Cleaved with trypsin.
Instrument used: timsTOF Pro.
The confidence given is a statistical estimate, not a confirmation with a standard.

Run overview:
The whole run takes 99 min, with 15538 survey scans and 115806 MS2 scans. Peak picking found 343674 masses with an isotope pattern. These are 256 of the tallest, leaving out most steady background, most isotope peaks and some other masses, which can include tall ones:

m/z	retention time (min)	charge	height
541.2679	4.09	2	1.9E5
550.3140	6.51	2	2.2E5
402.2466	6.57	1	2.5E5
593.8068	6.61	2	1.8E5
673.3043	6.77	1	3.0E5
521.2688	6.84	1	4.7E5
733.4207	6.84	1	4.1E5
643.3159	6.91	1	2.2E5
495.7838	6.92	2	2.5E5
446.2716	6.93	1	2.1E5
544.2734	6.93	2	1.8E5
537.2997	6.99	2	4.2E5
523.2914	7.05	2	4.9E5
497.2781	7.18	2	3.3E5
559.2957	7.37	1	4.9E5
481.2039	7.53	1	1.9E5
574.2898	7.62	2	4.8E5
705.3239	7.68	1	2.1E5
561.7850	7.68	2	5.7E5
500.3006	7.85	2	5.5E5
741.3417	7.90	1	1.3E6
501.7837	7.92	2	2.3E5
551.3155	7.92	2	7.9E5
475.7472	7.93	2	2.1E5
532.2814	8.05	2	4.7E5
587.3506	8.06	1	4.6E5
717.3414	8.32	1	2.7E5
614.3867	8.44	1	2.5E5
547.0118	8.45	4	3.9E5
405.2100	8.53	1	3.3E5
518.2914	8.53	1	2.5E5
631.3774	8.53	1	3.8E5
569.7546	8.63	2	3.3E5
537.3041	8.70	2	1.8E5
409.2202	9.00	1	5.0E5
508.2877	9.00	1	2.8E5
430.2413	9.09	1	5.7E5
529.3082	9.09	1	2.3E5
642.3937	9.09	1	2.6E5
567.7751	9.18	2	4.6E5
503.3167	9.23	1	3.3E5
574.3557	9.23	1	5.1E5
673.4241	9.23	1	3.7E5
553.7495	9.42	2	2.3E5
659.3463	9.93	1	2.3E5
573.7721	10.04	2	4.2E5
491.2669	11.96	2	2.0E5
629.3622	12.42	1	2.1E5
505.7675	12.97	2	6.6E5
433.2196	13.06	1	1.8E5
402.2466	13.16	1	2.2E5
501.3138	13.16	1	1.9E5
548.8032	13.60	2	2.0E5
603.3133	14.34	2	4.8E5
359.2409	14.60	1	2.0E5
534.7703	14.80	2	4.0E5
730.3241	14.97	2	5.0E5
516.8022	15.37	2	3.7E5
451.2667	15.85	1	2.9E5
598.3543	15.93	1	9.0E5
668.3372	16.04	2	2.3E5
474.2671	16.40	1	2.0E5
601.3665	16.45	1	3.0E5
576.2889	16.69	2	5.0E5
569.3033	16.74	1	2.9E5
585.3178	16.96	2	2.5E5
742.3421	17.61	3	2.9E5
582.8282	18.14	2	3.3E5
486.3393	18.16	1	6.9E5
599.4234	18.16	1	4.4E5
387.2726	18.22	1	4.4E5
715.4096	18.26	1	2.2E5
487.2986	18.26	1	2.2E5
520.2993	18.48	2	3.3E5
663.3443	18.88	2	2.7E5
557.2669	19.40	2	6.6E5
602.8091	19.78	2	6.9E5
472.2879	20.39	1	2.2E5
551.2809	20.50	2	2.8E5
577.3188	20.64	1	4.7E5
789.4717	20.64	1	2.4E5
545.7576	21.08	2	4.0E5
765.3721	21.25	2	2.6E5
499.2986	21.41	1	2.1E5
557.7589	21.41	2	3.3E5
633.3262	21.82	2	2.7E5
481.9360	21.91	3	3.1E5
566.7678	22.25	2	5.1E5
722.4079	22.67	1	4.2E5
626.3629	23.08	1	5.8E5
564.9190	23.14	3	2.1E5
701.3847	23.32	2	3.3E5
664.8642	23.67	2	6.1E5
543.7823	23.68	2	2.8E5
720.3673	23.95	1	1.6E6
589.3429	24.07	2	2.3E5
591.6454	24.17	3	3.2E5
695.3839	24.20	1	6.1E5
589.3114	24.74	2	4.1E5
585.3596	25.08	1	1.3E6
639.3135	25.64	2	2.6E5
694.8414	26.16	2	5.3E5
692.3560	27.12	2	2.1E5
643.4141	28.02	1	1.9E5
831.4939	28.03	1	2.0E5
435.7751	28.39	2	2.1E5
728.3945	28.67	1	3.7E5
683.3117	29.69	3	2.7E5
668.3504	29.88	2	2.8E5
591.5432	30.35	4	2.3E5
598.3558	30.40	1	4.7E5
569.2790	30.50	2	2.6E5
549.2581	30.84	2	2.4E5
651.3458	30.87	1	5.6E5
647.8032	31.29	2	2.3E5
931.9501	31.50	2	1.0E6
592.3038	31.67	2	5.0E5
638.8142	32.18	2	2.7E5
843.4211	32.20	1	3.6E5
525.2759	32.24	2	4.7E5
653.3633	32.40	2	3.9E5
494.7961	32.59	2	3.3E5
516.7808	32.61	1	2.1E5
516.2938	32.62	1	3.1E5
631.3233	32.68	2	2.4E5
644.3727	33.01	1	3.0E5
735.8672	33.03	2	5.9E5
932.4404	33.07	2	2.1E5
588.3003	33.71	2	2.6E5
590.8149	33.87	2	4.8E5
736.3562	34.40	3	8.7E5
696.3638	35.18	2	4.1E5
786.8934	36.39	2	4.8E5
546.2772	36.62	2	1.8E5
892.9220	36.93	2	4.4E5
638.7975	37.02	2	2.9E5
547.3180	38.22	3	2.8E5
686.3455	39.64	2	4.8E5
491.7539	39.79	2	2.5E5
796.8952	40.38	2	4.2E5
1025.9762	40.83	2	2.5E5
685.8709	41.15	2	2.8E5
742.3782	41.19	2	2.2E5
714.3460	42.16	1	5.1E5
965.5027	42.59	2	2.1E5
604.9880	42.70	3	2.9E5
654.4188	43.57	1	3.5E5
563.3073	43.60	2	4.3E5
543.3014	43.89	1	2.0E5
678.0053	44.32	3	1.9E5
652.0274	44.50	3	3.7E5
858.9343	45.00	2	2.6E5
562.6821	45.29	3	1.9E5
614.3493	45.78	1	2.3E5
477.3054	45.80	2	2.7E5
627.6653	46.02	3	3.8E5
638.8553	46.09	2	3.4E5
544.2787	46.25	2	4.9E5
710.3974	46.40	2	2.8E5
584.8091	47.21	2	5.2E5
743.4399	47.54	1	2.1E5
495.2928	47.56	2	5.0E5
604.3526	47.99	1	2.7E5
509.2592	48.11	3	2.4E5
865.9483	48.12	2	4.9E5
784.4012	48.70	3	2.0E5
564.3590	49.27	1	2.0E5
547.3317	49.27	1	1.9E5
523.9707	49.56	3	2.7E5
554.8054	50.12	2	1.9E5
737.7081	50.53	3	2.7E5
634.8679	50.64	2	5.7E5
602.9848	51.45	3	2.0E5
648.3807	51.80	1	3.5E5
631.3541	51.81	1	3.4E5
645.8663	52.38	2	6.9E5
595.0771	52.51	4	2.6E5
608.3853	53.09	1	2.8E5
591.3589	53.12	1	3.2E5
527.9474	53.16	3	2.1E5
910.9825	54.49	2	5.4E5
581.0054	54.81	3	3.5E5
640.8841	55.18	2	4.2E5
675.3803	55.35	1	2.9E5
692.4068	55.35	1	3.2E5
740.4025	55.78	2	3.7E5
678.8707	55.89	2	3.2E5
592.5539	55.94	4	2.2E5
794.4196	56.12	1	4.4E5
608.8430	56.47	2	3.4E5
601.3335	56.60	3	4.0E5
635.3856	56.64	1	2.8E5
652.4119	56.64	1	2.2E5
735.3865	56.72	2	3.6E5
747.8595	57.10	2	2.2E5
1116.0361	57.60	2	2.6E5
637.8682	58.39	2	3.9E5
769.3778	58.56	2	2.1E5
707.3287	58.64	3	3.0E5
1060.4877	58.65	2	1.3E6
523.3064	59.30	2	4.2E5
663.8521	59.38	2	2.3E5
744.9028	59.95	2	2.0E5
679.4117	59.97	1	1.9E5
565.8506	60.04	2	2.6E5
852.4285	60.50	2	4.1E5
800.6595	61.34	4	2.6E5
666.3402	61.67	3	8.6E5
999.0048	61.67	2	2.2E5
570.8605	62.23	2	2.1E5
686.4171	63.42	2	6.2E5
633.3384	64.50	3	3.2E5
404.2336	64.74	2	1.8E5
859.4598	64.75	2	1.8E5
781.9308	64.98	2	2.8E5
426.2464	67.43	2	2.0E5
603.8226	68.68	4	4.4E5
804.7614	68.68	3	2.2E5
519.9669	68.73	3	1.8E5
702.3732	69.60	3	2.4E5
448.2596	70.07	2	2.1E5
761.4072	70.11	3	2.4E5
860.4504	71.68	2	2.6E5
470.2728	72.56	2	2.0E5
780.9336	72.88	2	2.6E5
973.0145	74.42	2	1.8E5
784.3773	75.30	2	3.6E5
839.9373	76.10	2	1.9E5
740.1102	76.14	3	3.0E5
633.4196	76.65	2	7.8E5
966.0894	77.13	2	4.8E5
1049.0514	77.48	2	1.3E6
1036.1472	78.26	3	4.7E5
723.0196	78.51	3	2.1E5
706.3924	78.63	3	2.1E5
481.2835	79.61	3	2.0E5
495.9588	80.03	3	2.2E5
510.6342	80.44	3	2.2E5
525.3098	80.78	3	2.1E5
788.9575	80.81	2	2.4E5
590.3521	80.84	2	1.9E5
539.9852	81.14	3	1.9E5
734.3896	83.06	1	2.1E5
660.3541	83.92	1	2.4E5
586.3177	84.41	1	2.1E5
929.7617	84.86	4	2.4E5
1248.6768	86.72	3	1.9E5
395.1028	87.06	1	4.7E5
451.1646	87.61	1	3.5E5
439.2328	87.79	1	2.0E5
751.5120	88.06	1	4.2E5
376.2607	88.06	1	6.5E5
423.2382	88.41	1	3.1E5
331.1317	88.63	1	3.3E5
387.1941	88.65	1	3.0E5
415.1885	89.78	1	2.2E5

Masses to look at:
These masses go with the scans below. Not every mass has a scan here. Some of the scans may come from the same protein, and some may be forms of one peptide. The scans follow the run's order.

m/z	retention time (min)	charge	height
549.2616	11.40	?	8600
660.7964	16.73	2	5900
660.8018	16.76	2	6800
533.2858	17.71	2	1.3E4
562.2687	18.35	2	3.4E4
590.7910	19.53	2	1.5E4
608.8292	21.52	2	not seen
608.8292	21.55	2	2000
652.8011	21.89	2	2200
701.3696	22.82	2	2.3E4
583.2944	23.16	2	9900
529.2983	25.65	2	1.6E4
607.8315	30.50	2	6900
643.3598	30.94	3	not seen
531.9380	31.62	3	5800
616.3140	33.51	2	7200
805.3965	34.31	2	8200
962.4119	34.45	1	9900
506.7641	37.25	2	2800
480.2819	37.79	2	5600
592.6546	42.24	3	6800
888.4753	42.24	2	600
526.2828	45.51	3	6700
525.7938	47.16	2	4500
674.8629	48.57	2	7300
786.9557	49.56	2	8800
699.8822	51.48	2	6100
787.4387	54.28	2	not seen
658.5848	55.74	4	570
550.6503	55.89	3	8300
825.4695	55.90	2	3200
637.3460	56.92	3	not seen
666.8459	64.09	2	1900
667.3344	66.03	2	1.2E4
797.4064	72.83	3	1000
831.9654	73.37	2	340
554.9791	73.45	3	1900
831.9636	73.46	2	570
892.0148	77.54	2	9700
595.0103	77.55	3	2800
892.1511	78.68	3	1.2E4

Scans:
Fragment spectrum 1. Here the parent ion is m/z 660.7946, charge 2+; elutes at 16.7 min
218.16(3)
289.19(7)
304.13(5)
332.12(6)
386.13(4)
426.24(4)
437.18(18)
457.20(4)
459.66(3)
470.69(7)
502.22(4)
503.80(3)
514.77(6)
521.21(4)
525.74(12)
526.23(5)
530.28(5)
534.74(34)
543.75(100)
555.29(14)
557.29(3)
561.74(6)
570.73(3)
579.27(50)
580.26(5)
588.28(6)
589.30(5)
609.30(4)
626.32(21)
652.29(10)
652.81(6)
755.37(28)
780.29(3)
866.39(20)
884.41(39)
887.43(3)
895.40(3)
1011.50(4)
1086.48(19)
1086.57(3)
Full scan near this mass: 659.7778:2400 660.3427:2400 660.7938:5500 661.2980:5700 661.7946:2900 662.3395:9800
Best candidate: YAW(ox)EEAEHAAK
P(correct): 90%
Not ruled out: -
Assignments: [(289.19, "y3"), (304.13, "W(ox)E-CO internal"), (332.12, "W(ox)E internal"), (426.24, "y4"), (437.18, "b3"), (534.74, "y9-H2O²⁺"), (543.75, "y9²⁺"), (555.29, "y5"), (579.27, "y10²⁺"), (609.30, "y6-NH3"), (626.32, "y6"), (652.29, "p-NH3²⁺"), (755.37, "y7"), (866.39, "y8-H2O"), (884.41, "y8"), (1086.48, "y9")]

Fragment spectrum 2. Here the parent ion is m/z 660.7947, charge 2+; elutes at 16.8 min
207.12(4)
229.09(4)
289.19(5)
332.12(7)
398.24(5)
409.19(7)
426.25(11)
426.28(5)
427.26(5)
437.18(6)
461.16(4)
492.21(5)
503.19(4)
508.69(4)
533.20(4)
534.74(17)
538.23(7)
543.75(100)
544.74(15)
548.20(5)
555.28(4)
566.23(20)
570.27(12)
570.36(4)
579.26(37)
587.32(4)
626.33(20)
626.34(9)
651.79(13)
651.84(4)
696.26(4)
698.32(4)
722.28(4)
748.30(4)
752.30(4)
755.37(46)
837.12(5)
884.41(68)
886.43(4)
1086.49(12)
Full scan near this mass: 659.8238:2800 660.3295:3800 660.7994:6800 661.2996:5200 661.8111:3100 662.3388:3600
The same precursor as scan 1 and at about the same time. Recurring here: that scan's y3, y4, y6, y7, y8, y9, y9²⁺ and y10²⁺.
Best candidate: YAW(ox)EEAEHAAK
P(correct): 90%
Not ruled out: -
Assignments: [(289.19, "y3"), (332.12, "W(ox)E internal"), (409.19, "a3"), (426.25, "y4"), (437.18, "b3"), (461.16, "W(ox)EE internal"), (534.74, "y9-H2O²⁺"), (538.23, "a4"), (543.75, "y9²⁺"), (566.23, "b4"), (570.27, "y10-H2O²⁺"), (579.26, "y10²⁺"), (626.33, "y6"), (651.79, "p-H2O²⁺"), (748.30, "b6-H2O"), (755.37, "y7"), (884.41, "y8"), (1086.49, "y9")]

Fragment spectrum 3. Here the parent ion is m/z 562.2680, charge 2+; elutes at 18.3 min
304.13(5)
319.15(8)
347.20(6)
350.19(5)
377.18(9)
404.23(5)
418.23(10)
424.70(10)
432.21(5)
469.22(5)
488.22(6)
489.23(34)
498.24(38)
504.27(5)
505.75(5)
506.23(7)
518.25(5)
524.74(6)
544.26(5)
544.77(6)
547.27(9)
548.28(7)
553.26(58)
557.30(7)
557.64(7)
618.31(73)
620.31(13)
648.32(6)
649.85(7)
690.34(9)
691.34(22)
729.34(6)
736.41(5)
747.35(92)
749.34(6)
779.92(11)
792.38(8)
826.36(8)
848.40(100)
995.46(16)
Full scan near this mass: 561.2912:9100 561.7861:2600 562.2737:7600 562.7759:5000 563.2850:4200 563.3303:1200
Best candidate: GAFTEAEAEAK
P(correct): 99%
Not ruled out: -
Assignments: [(347.20, "y3"), (377.18, "b4"), (418.23, "y4"), (424.70, "y8²⁺"), (488.22, "b5-H2O"), (489.23, "y9-H2O²⁺"), (498.24, "y9²⁺"), (506.23, "b5"), (524.74, "y10-H2O²⁺"), (547.27, "y5"), (553.26, "p-H2O²⁺"), (618.31, "y6"), (729.34, "y7-H2O"), (747.35, "y7"), (848.40, "y8"), (995.46, "y9")]

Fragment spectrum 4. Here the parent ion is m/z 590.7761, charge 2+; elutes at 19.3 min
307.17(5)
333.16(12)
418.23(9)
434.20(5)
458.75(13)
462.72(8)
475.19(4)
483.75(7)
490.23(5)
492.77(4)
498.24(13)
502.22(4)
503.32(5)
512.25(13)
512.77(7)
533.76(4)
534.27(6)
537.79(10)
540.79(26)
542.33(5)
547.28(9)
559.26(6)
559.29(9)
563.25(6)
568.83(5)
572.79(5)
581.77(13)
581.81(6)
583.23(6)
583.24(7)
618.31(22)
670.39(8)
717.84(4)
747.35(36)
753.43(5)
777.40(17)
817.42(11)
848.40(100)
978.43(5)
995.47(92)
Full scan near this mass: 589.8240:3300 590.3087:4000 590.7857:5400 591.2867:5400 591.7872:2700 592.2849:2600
Relative to scan 3, this peptide measures about 57.02 Da heavier. The peaks in common include scan 3's y4, y5, y6, y7, y8, y9 and y9²⁺. Shifted by that mass: scan 3's b4 to 434.20, b5 to 563.25.
Best candidate: (cam)-GAFTEAEAEAK
P(correct): 85%
Not ruled out: other, 15%
Assignments: [(333.16, "b3"), (418.23, "y4"), (434.20, "b4"), (498.24, "y9²⁺"), (533.76, "y10²⁺"), (547.28, "y5"), (563.25, "b5"), (581.77, "p-H2O²⁺"), (618.31, "y6"), (747.35, "y7"), (848.40, "y8"), (978.43, "y9-NH3"), (995.47, "y9")]

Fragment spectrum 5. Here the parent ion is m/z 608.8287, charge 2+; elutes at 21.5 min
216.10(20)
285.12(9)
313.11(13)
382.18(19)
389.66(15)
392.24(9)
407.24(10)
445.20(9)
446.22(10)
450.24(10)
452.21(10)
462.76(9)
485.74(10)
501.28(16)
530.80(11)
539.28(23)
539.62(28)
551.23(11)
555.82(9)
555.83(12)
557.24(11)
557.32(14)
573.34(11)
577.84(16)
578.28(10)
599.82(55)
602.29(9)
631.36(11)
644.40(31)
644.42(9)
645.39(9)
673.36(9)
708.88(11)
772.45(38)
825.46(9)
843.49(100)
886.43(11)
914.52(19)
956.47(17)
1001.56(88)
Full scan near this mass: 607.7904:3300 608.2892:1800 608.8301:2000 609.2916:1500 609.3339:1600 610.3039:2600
Best candidate: TNSAAQAQ(deam)ILAK
P(correct): 90%
Not ruled out: -
Assignments: [(285.12, "b3-H2O"), (445.20, "b5"), (501.28, "y10²⁺"), (599.82, "p-H2O²⁺"), (644.40, "y6"), (772.45, "y7"), (843.49, "y8"), (886.43, "b9"), (914.52, "y9"), (1001.56, "y10")]

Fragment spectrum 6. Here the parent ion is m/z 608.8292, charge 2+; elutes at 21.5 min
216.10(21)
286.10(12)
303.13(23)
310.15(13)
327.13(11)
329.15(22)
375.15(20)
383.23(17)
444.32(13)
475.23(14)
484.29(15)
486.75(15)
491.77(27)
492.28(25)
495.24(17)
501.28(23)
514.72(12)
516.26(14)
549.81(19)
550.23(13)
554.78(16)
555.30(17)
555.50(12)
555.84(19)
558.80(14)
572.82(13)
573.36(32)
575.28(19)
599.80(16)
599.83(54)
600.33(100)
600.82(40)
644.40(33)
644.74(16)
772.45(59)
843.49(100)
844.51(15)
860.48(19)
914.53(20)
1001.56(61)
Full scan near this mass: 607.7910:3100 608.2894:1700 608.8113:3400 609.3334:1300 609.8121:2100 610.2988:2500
The same precursor as scan 5 and at about the same time. Shared peaks include scan 5's y6, y7, y8, y9, y10 and y10²⁺.
Best candidate: TNSAAQAQ(deam)ILAK
P(correct): 98%
Not ruled out: -
Assignments: [(216.10, "b2"), (286.10, "b3-NH3"), (303.13, "b3"), (329.15, "QAQ(deam) internal"), (444.32, "y4"), (492.28, "y10-H2O²⁺"), (501.28, "y10²⁺"), (573.36, "y5"), (599.83, "p-H2O²⁺"), (600.33, "p-NH3²⁺"), (644.40, "y6"), (772.45, "y7"), (843.49, "y8"), (914.53, "y9"), (1001.56, "y10")]

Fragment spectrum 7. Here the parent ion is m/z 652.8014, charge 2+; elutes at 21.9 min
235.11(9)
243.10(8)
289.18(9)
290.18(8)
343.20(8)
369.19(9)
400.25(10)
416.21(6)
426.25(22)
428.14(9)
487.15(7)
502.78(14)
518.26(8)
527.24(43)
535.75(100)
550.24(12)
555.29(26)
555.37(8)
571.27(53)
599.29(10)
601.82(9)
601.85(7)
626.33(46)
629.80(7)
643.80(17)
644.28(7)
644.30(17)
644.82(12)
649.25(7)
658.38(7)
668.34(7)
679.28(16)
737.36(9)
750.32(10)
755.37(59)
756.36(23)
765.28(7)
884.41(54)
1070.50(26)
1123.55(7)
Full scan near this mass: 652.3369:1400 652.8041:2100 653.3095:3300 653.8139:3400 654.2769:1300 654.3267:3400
Against scan 1, the neutral mass is about 15.99 Da lighter. Recurring here: scan 1's y3, y4, y5, y6, y7 and y8. Moved by the same mass, divided by the ion's charge: scan 1's y9 to 1070.50, y9²⁺ to 535.75, y10²⁺ to 571.27.
Best candidate: YAWEEAEHAAK
P(correct): 99%
Not ruled out: -
Assignments: [(235.11, "b2"), (289.18, "y3"), (369.19, "y7-H2O²⁺"), (426.25, "y4"), (527.24, "y9-NH3²⁺"), (535.75, "y9²⁺"), (550.24, "b4"), (555.29, "y5"), (571.27, "y10²⁺"), (626.33, "y6"), (643.80, "p-H2O²⁺"), (644.28, "p-NH3²⁺"), (679.28, "b5"), (737.36, "y7-H2O"), (750.32, "b6"), (755.37, "y7"), (884.41, "y8"), (1070.50, "y9")]

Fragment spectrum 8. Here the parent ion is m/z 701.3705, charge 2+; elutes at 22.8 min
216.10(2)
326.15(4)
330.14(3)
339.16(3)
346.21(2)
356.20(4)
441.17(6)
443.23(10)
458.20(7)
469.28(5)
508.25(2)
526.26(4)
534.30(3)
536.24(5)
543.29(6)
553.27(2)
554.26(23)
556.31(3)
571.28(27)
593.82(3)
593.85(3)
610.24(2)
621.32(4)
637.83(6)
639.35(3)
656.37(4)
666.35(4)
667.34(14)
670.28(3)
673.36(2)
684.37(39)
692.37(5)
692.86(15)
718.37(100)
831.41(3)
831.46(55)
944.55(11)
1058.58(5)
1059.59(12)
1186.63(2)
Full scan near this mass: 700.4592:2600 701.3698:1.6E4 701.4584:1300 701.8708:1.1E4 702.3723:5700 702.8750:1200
Best candidate: (cam)-AASGNIIPSSTGAAK
P(correct): 25%
Not ruled out: other, 75%
Assignments: [(216.10, "ASG internal"), (326.15, "b4-H2O"), (330.14, "ASGN internal"), (346.21, "y4"), (441.17, "b5-NH3"), (458.20, "b5"), (534.30, "y6"), (543.29, "a6"), (553.27, "b6-H2O"), (554.26, "b6-NH3"), (571.28, "b6"), (621.32, "y7"), (666.35, "b7-H2O"), (667.34, "b7-NH3"), (684.37, "b7"), (692.37, "p-H2O²⁺"), (692.86, "p-NH3²⁺"), (718.37, "y8"), (831.46, "y9"), (944.55, "y10"), (1058.58, "y11")]

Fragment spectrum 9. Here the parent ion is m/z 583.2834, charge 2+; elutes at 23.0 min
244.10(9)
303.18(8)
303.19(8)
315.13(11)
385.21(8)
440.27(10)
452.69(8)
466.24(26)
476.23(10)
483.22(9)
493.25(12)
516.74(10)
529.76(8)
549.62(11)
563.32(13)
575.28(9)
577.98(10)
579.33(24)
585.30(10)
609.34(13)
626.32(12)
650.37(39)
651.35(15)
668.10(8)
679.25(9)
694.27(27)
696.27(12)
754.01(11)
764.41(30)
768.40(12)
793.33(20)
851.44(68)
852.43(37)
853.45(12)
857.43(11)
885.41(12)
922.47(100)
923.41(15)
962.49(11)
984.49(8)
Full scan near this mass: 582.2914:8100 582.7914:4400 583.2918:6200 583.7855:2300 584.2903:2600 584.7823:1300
Best candidate: (cam)-DAASNALYGAR
P(correct): 65%
Not ruled out: other, 35%
Assignments: [(244.10, "b2"), (303.18, "y3"), (315.13, "b3"), (466.24, "y4"), (579.33, "y5"), (650.37, "y6"), (764.41, "y7"), (851.44, "y8"), (922.47, "y9")]

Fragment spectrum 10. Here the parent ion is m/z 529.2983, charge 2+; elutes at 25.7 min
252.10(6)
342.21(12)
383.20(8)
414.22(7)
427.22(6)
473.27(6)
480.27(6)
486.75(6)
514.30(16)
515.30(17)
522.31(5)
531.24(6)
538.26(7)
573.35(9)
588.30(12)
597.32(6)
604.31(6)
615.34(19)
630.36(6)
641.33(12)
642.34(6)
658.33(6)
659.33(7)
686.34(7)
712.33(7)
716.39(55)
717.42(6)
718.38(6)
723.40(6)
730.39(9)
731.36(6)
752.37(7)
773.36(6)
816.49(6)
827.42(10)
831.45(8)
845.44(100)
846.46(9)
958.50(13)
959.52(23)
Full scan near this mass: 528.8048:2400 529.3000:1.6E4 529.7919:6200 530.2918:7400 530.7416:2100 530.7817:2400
Best candidate: VLETTIEPR
P(correct): 99%
Not ruled out: -
Assignments: [(342.21, "b3"), (383.20, "y3-H2O"), (414.22, "y7-H2O²⁺"), (514.30, "y4"), (597.32, "y5-H2O"), (615.34, "y5"), (716.39, "y6"), (827.42, "y7-H2O"), (845.44, "y7")]

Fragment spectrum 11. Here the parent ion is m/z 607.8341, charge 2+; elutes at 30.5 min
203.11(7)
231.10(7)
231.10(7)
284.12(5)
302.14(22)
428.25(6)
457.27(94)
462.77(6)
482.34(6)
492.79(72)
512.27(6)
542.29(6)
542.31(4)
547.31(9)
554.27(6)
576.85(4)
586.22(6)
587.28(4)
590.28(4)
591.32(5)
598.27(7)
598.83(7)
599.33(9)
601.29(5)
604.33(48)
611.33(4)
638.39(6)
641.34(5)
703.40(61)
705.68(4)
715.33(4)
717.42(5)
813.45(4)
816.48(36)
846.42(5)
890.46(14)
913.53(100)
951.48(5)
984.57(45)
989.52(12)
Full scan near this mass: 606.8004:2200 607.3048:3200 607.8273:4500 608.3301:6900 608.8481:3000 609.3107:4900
Best candidate: TEAPIVGTGIEK
P(correct): 99%
Not ruled out: -
Assignments: [(203.11, "a2"), (231.10, "b2"), (284.12, "b3-H2O"), (302.14, "b3"), (428.25, "y4-H2O"), (457.27, "y9²⁺"), (492.79, "y10²⁺"), (512.27, "b5"), (547.31, "y5"), (598.83, "p-H2O²⁺"), (599.33, "p-H2O²⁺ M+1"), (604.33, "y6"), (611.33, "b6"), (703.40, "y7"), (816.48, "y8"), (913.53, "y9"), (984.57, "y10")]

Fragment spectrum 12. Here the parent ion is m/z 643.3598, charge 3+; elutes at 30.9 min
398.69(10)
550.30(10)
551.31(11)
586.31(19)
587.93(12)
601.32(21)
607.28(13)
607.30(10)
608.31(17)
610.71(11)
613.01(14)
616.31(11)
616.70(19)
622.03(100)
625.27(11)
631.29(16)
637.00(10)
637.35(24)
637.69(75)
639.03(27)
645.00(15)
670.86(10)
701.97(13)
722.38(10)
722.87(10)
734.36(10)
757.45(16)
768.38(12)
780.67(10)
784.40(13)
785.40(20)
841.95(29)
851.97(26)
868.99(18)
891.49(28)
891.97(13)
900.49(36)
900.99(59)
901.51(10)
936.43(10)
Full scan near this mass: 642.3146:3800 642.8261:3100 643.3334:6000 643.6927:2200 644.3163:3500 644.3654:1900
Best candidate: KPGM(ox)TREELIGVNAGIVK
P(correct): 90%
Not ruled out: -
Assignments: [(586.31, "b10²⁺"), (622.03, "p-CH4SO³⁺"), (637.35, "p-H2O³⁺"), (637.69, "p-NH3³⁺"), (757.45, "y8"), (785.40, "b15²⁺"), (841.95, "b16²⁺"), (851.97, "y16²⁺"), (891.49, "b17²⁺"), (891.97, "y17-NH3²⁺"), (900.49, "y17²⁺"), (900.99, "y17²⁺ M+1")]

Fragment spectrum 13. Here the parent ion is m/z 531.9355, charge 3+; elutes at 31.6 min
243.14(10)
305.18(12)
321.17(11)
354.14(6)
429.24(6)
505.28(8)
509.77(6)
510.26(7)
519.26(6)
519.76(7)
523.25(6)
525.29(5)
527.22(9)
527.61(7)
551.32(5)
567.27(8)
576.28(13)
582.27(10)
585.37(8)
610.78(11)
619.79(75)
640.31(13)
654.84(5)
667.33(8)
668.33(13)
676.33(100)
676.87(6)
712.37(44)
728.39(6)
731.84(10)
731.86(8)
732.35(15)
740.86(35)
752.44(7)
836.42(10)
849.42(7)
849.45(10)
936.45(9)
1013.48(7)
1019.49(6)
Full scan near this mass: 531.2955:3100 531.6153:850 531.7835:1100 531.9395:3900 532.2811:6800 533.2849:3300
Best candidate: LEISNTSHPFYTGK
P(correct): 99%
Not ruled out: -
Assignments: [(243.14, "b2"), (305.18, "y3"), (519.26, "y9²⁺"), (519.76, "y9²⁺ M+1"), (567.27, "y10-H2O²⁺"), (576.28, "y10²⁺"), (610.78, "y11-H2O²⁺"), (619.79, "y11²⁺"), (667.33, "y12-H2O²⁺"), (676.33, "y12²⁺"), (712.37, "y6"), (731.86, "y13-H2O²⁺"), (732.35, "y13-NH3²⁺"), (740.86, "y13²⁺"), (849.42, "y7"), (936.45, "y8"), (1019.49, "y9-H2O")]

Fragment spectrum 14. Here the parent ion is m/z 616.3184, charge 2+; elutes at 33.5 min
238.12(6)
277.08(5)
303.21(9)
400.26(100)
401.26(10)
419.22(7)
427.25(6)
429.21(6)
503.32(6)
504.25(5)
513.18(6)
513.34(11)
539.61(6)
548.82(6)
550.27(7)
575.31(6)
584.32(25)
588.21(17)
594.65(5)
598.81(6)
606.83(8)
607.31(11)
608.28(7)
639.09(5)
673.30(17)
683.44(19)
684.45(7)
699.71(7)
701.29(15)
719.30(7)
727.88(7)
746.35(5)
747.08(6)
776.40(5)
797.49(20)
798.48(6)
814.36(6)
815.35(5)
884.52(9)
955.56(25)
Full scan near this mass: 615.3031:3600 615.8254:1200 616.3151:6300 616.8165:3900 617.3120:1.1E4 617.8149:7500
Best candidate: EM(ox)ASNGLIPGVK
P(correct): 99%
Not ruled out: -
Assignments: [(277.08, "b2"), (303.21, "y3"), (400.26, "y4"), (513.34, "y5"), (584.32, "p-CH4SO²⁺"), (588.21, "b6-H2O"), (607.31, "p-H2O²⁺"), (683.44, "y7"), (701.29, "b7-H2O"), (719.30, "b7"), (797.49, "y8"), (814.36, "b8-H2O"), (815.35, "b8-NH3"), (884.52, "y9"), (955.56, "y10")]

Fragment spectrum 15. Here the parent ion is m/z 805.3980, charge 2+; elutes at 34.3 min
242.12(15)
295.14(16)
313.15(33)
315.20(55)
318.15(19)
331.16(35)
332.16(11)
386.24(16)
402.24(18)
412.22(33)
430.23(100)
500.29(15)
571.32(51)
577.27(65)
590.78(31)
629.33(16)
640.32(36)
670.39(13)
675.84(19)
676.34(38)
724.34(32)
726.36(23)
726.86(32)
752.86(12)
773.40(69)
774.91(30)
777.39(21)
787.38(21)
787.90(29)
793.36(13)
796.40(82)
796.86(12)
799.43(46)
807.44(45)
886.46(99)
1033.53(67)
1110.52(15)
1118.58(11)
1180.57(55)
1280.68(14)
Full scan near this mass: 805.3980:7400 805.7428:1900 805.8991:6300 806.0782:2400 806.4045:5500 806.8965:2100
Best candidate: GTTSVMFSEVANAPAK
P(correct): 99%
Not ruled out: -
Assignments: [(242.12, "b3-H2O"), (315.20, "y3"), (318.15, "SVM internal"), (386.24, "y4"), (500.29, "y5"), (571.32, "y6"), (577.27, "b6"), (670.39, "y7"), (675.84, "y13²⁺"), (724.34, "b7"), (726.36, "y14²⁺"), (726.86, "y14²⁺ M+1"), (793.36, "b8-H2O"), (796.40, "p-H2O²⁺"), (799.43, "y8"), (886.46, "y9"), (1033.53, "y10"), (1110.52, "b11")]

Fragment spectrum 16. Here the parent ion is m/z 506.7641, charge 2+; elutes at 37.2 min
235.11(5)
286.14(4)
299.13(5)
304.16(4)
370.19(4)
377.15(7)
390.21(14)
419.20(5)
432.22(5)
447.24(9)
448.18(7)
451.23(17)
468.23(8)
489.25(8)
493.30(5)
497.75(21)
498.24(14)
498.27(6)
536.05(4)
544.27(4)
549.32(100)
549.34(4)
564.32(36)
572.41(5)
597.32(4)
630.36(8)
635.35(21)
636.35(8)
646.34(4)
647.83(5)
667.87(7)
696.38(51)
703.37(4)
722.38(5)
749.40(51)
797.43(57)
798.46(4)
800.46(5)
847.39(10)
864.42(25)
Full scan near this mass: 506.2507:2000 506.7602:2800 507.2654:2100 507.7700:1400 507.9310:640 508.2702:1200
Best candidate: TNTFGAVFR
P(correct): 75%
Not ruled out: other, 25%
Assignments: [(299.13, "b3-H2O"), (390.21, "y7-H2O²⁺"), (447.24, "y8-H2O²⁺"), (497.75, "p-H2O²⁺"), (498.24, "p-NH3²⁺"), (549.32, "y5"), (696.38, "y6"), (797.43, "y7")]

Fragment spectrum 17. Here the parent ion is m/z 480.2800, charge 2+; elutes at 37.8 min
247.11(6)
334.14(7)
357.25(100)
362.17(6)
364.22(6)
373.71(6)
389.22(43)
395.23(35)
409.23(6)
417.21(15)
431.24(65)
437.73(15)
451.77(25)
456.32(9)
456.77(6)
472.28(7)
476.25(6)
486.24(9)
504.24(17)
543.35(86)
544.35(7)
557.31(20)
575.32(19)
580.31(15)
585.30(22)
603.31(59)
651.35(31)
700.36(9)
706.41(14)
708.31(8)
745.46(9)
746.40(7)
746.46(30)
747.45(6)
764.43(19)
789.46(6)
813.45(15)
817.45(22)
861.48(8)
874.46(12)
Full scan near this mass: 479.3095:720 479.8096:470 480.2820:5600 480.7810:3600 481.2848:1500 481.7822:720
Best candidate: GLT(-h2o)YSVPLK
P(correct): 90%
Not ruled out: -
Assignments: [(334.14, "T(-h2o)YS internal"), (357.25, "y3"), (389.22, "a4"), (395.23, "y7²⁺"), (417.21, "b4"), (451.77, "y8²⁺"), (456.32, "y4"), (476.25, "a5"), (486.24, "b5-H2O"), (504.24, "b5"), (543.35, "y5"), (575.32, "a6"), (585.30, "b6-H2O"), (603.31, "b6"), (700.36, "b7"), (706.41, "y6"), (789.46, "y7"), (813.45, "b8")]

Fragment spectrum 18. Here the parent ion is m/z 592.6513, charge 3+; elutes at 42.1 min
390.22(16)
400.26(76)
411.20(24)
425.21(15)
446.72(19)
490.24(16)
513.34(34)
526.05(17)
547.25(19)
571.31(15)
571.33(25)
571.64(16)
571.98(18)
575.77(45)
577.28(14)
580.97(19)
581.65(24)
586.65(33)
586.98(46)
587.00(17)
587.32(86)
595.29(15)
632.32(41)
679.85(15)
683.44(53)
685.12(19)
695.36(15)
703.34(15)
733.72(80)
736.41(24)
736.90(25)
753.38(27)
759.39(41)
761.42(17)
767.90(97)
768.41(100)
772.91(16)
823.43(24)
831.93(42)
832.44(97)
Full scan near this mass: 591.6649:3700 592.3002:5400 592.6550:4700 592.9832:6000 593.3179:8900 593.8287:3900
Compared with scan 14, this peptide measures about 544.31 Da heavier. Shared peaks include that scan's y4, y5 and y7.
Best candidate: IQFREM(ox)ASNGLIPGVK
P(correct): 99%
Not ruled out: -
Assignments: [(400.26, "y4"), (411.20, "b6²⁺"), (446.72, "b7²⁺"), (490.24, "b8²⁺"), (513.34, "y5"), (547.25, "b9²⁺"), (571.33, "p-CH4SO³⁺"), (575.77, "b10²⁺"), (586.65, "p-H2O³⁺"), (586.98, "p-NH3³⁺"), (587.32, "p-NH3³⁺ M+1"), (632.32, "b11²⁺"), (679.85, "b12-H2O²⁺"), (683.44, "y7"), (759.39, "y14-NH3²⁺"), (767.90, "y14²⁺"), (768.41, "y14²⁺ M+1"), (823.43, "y15-NH3²⁺"), (831.93, "y15²⁺")]

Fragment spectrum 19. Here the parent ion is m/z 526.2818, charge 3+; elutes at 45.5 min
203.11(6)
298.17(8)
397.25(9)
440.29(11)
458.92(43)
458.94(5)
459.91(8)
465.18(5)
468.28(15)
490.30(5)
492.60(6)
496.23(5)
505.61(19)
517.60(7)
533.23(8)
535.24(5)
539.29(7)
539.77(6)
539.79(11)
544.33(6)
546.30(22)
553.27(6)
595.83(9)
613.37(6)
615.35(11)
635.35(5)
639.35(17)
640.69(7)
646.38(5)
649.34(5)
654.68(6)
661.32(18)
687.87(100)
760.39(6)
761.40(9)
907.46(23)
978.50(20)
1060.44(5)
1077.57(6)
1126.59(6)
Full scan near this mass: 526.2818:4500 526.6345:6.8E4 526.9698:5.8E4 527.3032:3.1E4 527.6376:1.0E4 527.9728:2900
Best candidate: TTPSIVAFVDGGERK
P(correct): 99%
Not ruled out: -
Assignments: [(298.17, "PSI internal"), (458.92, "y13³⁺"), (468.28, "PSIVA internal"), (492.60, "y14³⁺"), (539.29, "y10²⁺"), (546.30, "y5"), (595.83, "y11²⁺"), (615.35, "PSIVAF internal"), (639.35, "y12²⁺"), (661.32, "y6"), (687.87, "y13²⁺"), (760.39, "y7"), (907.46, "y8"), (978.50, "y9"), (1077.57, "y10")]

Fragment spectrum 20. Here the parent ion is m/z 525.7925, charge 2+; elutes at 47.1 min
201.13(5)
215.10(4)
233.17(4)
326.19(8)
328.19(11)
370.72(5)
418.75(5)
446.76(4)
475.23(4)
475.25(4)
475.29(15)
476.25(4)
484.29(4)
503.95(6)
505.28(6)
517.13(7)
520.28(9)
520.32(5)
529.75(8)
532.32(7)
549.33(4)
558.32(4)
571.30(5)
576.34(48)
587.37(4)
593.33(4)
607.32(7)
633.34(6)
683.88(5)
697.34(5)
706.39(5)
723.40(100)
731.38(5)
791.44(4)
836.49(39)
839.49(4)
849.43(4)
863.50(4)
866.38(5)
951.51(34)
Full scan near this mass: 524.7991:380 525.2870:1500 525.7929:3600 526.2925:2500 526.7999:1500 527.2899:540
Best candidate: VDIFTGTLGK
P(correct): 99%
Not ruled out: -
Assignments: [(215.10, "b2"), (328.19, "b3"), (418.75, "y8²⁺"), (475.25, "b4"), (475.29, "y5"), (476.25, "y9²⁺"), (558.32, "y6-H2O"), (576.34, "y6"), (723.40, "y7"), (836.49, "y8"), (951.51, "y9")]

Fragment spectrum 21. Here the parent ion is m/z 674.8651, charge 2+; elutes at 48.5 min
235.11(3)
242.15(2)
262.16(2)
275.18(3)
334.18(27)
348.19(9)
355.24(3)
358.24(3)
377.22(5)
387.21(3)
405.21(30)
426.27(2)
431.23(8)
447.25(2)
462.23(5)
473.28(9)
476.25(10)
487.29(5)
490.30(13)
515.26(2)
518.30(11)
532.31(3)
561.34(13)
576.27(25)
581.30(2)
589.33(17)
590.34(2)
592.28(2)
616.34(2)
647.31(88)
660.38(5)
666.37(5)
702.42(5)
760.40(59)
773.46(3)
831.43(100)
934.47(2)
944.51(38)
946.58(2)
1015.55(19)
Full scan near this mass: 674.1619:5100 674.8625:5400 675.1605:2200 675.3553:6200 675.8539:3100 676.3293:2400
Best candidate: GLYALALANTGER
P(correct): 99%
Not ruled out: -
Assignments: [(334.18, "b3"), (348.19, "LYA internal"), (377.22, "a4"), (387.21, "b4-H2O"), (405.21, "b4"), (462.23, "y4"), (490.30, "a5"), (518.30, "b5"), (561.34, "a6"), (576.27, "y5"), (581.30, "y11-NH3²⁺"), (589.33, "b6"), (647.31, "y6"), (702.42, "b7"), (760.40, "y7"), (773.46, "b8"), (831.43, "y8"), (944.51, "y9"), (1015.55, "y10")]

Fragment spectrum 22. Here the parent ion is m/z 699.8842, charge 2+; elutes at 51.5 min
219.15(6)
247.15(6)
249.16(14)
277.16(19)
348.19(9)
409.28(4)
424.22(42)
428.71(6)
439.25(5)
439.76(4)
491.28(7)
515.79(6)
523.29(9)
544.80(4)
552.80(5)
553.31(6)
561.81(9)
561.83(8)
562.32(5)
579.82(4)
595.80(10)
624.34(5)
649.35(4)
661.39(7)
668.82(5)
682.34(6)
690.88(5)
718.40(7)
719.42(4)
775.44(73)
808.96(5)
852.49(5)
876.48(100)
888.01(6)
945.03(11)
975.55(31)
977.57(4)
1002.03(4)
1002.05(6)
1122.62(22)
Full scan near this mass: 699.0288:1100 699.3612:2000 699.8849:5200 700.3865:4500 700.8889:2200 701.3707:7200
Best candidate: YIFVTGGVASSLGK
P(correct): 99%
Not ruled out: -
Assignments: [(219.15, "FV-CO internal"), (247.15, "FV internal"), (249.16, "a2"), (277.16, "b2"), (348.19, "FVT internal"), (424.22, "b3"), (491.28, "y5"), (523.29, "b4"), (552.80, "y12-H2O²⁺"), (561.81, "y12²⁺"), (562.32, "y6"), (624.34, "b5"), (661.39, "y7"), (690.88, "p-H2O²⁺"), (718.40, "y8"), (775.44, "y9"), (876.48, "y10"), (975.55, "y11"), (1122.62, "y12")]

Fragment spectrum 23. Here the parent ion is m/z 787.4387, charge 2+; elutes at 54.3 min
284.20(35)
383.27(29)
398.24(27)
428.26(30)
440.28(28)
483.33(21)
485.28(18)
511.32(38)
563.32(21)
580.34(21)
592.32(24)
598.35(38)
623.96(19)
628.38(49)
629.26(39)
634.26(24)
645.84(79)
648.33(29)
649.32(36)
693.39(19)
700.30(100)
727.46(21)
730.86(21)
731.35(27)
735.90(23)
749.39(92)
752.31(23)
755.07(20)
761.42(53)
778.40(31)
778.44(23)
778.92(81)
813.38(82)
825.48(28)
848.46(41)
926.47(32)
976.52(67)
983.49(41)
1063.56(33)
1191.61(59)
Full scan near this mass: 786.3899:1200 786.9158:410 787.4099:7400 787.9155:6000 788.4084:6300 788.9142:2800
Best candidate: VAIVGASGAVGQEFLR
P(correct): 90%
Not ruled out: -
Assignments: [(284.20, "b3"), (383.27, "b4"), (440.28, "b5"), (483.33, "a6"), (511.32, "b6"), (580.34, "b7-H2O"), (598.35, "b7"), (645.84, "y13²⁺"), (749.39, "y6"), (778.44, "p-H2O²⁺"), (778.92, "p-NH3²⁺"), (825.48, "b10"), (848.46, "y7"), (976.52, "y9"), (1063.56, "y10"), (1191.61, "y12")]

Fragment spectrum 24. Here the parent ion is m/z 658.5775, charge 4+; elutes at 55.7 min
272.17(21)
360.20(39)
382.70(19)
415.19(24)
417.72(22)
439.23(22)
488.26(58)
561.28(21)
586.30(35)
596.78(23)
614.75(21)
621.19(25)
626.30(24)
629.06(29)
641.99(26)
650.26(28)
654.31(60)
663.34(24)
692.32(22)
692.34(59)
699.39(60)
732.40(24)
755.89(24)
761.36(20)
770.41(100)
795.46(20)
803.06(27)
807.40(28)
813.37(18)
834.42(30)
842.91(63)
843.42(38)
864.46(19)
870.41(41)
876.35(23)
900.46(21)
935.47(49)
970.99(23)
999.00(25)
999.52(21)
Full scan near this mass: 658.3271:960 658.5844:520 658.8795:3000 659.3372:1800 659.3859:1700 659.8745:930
Best candidate: (fo)-LLEM(ox)GFKEEAIGHNAIAAGFQGQR
P(correct): 30%
Not ruled out: other, 70%
Assignments: [(360.20, "y3"), (417.72, "y8²⁺"), (488.26, "y4"), (596.78, "b10²⁺"), (692.34, "y6"), (755.89, "y15²⁺"), (807.40, "b14²⁺"), (834.42, "y8"), (842.91, "b15²⁺"), (999.00, "b19²⁺")]

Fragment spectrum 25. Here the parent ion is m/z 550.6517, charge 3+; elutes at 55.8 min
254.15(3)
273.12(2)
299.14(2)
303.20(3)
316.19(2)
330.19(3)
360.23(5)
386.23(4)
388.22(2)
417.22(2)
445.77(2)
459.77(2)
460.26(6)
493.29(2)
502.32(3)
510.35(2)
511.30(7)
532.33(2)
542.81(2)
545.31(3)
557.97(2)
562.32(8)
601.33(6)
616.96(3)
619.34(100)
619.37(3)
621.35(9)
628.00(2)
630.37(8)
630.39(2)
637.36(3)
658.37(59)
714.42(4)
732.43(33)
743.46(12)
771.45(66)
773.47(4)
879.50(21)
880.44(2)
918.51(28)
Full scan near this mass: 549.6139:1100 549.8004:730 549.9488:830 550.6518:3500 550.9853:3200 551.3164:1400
Best candidate: RPIGSFIFLGTTGVGK
P(correct): 99%
Not ruled out: -
Assignments: [(303.20, "y3"), (360.23, "y4"), (386.23, "b7²⁺"), (459.77, "b8²⁺"), (493.29, "b5-H2O"), (511.30, "b5"), (562.32, "y6"), (601.33, "y7-H2O"), (619.34, "y7"), (630.37, "a6"), (637.36, "b12-NH3²⁺"), (658.37, "b6"), (714.42, "y8-H2O"), (732.43, "y8"), (743.46, "a7"), (771.45, "b7"), (879.50, "y9"), (918.51, "b8")]

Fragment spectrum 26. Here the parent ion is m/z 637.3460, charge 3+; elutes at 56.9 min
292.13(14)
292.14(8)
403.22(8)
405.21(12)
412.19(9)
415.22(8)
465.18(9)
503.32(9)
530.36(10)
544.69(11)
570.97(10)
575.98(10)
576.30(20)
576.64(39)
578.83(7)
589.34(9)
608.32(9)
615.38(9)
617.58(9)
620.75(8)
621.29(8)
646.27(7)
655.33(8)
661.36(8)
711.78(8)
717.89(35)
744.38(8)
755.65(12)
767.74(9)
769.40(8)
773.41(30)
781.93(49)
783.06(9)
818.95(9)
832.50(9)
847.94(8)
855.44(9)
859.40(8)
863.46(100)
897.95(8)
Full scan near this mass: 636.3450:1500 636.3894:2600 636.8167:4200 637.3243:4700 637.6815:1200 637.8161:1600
Best candidate: ALYQLQTM(ox)LSEIDKIK
P(correct): 90%
Not ruled out: -
Assignments: [(292.13, "YQ internal"), (405.21, "LYQ internal"), (503.32, "y4"), (575.98, "y14³⁺"), (661.36, "y11²⁺"), (717.89, "y12²⁺"), (773.41, "y13-NH3²⁺"), (781.93, "y13²⁺"), (863.46, "y14²⁺")]

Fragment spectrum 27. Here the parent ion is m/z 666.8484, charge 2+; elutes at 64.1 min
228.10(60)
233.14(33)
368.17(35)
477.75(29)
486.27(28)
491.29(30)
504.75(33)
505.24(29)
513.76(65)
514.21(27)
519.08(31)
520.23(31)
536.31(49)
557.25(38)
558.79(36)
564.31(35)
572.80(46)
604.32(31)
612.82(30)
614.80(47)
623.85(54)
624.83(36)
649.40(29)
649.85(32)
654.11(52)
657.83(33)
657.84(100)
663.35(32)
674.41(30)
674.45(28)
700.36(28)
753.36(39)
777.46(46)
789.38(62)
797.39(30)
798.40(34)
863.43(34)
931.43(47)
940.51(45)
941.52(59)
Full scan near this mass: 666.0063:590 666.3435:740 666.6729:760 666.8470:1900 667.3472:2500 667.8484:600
Best candidate: STGFYQLIEFK
P(correct): 99%
Not ruled out: -
Assignments: [(228.10, "b3-H2O"), (368.17, "GFY internal"), (536.31, "y4"), (649.40, "y5"), (657.84, "p-H2O²⁺"), (777.46, "y6"), (797.39, "b7"), (940.51, "y7")]

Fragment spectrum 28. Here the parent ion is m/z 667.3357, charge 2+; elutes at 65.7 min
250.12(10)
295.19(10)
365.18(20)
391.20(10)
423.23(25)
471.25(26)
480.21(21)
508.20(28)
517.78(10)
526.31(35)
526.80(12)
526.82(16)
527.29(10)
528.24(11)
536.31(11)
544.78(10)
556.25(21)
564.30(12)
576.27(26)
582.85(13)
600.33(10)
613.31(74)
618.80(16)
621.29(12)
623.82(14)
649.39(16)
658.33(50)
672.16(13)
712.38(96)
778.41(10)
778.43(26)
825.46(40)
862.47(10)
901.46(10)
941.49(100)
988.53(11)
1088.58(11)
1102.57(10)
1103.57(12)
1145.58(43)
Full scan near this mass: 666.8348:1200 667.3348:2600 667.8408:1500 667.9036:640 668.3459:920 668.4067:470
Against scan 27, this peptide measures about 0.97 Da heavier. The peaks in common include that scan's y4 and y5. Shifted by that mass: scan 27's y6 to 778.43, y7 to 941.49.
Best candidate: STGFYQ(deam)LIEFK
P(correct): 99%
Not ruled out: -
Assignments: [(423.23, "y3"), (471.25, "y7²⁺"), (536.31, "y4"), (544.78, "y8²⁺"), (564.30, "y9-H2O²⁺"), (623.82, "y10²⁺"), (649.39, "y5"), (658.33, "p-H2O²⁺"), (778.43, "y6"), (941.49, "y7"), (1088.58, "y8"), (1145.58, "y9")]

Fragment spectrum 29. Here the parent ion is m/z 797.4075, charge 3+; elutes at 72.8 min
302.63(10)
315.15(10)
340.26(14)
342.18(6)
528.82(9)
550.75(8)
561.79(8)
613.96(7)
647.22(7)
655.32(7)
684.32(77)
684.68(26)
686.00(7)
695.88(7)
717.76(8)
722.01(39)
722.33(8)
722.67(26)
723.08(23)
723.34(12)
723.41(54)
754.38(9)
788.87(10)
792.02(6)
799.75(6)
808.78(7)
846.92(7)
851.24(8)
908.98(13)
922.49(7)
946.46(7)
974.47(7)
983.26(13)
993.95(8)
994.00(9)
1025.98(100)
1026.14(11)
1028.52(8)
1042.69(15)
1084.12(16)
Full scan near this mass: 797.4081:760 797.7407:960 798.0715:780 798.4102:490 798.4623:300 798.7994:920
Best candidate: LLIPDM(ox)ALTAAEYFAVEHNQK
P(correct): 60%
Not ruled out: other, 40%
Assignments: [(340.26, "b3"), (655.32, "y5"), (684.32, "y18³⁺"), (722.01, "y19³⁺"), (754.38, "y6"), (1025.98, "y18²⁺")]

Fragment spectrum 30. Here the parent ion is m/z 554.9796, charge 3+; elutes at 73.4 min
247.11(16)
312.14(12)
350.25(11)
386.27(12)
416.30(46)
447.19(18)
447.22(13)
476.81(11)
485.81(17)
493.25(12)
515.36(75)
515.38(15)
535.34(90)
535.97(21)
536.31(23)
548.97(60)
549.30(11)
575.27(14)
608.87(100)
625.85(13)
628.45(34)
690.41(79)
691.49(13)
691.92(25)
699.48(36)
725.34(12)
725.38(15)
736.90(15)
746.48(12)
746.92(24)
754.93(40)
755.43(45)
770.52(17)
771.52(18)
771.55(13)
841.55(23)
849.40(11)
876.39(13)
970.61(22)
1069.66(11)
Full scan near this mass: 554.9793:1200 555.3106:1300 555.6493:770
Best candidate: GPEYFVEAAALVLKR
P(correct): 99%
Not ruled out: -
Assignments: [(350.25, "y6²⁺"), (416.30, "y3"), (447.19, "b4"), (476.81, "y9-H2O²⁺"), (485.81, "y9²⁺"), (515.36, "y4"), (535.34, "y10²⁺"), (535.97, "y14³⁺"), (536.31, "y14³⁺ M+1"), (548.97, "p-H2O³⁺"), (549.30, "p-NH3³⁺"), (608.87, "y11²⁺"), (628.45, "y5"), (690.41, "y12²⁺"), (699.48, "y6"), (754.93, "y13²⁺"), (755.43, "y13²⁺ M+1"), (770.52, "y7"), (841.55, "y8"), (970.61, "y9"), (1069.66, "y10")]

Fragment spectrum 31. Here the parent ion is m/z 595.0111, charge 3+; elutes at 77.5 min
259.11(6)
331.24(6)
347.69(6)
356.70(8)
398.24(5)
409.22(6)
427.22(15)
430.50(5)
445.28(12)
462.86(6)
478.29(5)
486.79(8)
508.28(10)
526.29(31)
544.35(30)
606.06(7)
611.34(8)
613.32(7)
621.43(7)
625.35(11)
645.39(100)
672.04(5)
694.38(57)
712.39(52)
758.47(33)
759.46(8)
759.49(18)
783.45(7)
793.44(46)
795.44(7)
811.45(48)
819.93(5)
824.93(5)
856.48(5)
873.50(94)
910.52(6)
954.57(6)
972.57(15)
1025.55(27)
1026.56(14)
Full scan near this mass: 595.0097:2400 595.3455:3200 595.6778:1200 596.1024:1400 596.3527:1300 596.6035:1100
Best candidate: VPTLDVSVVDLTVNLAK
P(correct): 98%
Not ruled out: -
Assignments: [(331.24, "y3"), (398.24, "VNLA internal"), (427.22, "PTLD internal"), (445.28, "y4"), (486.79, "y9²⁺"), (508.28, "b5-H2O"), (526.29, "b5"), (544.35, "y5"), (613.32, "PTLDVS internal"), (625.35, "b6"), (645.39, "y6"), (694.38, "b7-H2O"), (712.39, "b7"), (758.47, "y7"), (783.45, "a8"), (793.44, "b8-H2O"), (811.45, "b8"), (856.48, "y8-NH3"), (873.50, "y8"), (910.52, "b9"), (954.57, "y9-H2O"), (972.57, "y9"), (1025.55, "b10")]

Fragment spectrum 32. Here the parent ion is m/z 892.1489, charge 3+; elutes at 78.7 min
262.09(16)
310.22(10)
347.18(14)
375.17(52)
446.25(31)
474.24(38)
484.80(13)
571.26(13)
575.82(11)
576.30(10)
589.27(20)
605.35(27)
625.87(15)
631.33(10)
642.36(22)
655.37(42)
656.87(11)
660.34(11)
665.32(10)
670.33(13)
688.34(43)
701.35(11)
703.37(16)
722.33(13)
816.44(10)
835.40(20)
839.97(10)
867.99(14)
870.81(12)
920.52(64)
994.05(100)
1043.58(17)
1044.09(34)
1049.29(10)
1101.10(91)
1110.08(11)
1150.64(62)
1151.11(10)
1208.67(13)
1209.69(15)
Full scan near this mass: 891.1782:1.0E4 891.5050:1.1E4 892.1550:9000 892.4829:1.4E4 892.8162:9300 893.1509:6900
Best candidate: GGM(ox)IVDVFGIEAFLPGSQIDVKPIR
P(correct): 90%
Not ruled out: -
Assignments: [(375.17, "b4"), (474.24, "b5"), (484.80, "y8²⁺"), (571.26, "b6-H2O"), (589.27, "b6"), (605.35, "y11²⁺"), (660.34, "a7"), (670.33, "b7-H2O"), (688.34, "b7"), (835.40, "b8"), (920.52, "y17²⁺"), (994.05, "y18²⁺"), (1043.58, "y19²⁺"), (1044.09, "y19²⁺ M+1"), (1101.10, "y20²⁺"), (1150.64, "y21²⁺"), (1209.69, "y11")]

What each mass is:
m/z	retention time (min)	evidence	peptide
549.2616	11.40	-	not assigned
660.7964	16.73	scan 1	YAW(ox)EEAEHAAK
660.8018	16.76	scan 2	YAW(ox)EEAEHAAK
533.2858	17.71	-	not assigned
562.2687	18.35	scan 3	GAFTEAEAEAK
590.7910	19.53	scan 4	(cam)-GAFTEAEAEAK
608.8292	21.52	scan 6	TNSAAQAQ(deam)ILAK
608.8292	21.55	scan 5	TNSAAQAQ(deam)ILAK
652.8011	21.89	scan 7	YAWEEAEHAAK
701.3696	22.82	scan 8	(cam)-AASGNIIPSSTGAAK (only a guess)
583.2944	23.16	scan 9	(cam)-DAASNALYGAR (uncertain)
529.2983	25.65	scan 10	VLETTIEPR
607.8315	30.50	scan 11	TEAPIVGTGIEK
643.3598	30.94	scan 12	KPGM(ox)TREELIGVNAGIVK
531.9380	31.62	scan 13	LEISNTSHPFYTGK
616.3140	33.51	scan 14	EM(ox)ASNGLIPGVK
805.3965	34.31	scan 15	GTTSVMFSEVANAPAK
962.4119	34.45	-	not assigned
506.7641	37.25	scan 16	TNTFGAVFR (uncertain)
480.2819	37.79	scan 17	GLT(-h2o)YSVPLK
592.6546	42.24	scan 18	IQFREM(ox)ASNGLIPGVK
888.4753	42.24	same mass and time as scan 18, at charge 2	IQFREM(ox)ASNGLIPGVK
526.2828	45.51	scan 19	TTPSIVAFVDGGERK
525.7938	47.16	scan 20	VDIFTGTLGK
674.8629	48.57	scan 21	GLYALALANTGER
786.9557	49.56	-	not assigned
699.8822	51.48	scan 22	YIFVTGGVASSLGK
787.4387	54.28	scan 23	VAIVGASGAVGQEFLR
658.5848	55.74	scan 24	(fo)-LLEM(ox)GFKEEAIGHNAIAAGFQGQR (only a guess)
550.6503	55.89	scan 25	RPIGSFIFLGTTGVGK
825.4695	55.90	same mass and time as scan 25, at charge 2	RPIGSFIFLGTTGVGK
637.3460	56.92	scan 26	ALYQLQTM(ox)LSEIDKIK
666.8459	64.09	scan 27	STGFYQLIEFK
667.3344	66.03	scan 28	STGFYQ(deam)LIEFK
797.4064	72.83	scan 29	LLIPDM(ox)ALTAAEYFAVEHNQK (uncertain)
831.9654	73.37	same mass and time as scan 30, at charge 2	GPEYFVEAAALVLKR
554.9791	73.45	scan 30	GPEYFVEAAALVLKR
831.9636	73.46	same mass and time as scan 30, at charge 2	GPEYFVEAAALVLKR
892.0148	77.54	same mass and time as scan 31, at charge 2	VPTLDVSVVDLTVNLAK
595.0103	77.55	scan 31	VPTLDVSVVDLTVNLAK
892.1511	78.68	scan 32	GGM(ox)IVDVFGIEAFLPGSQIDVKPIR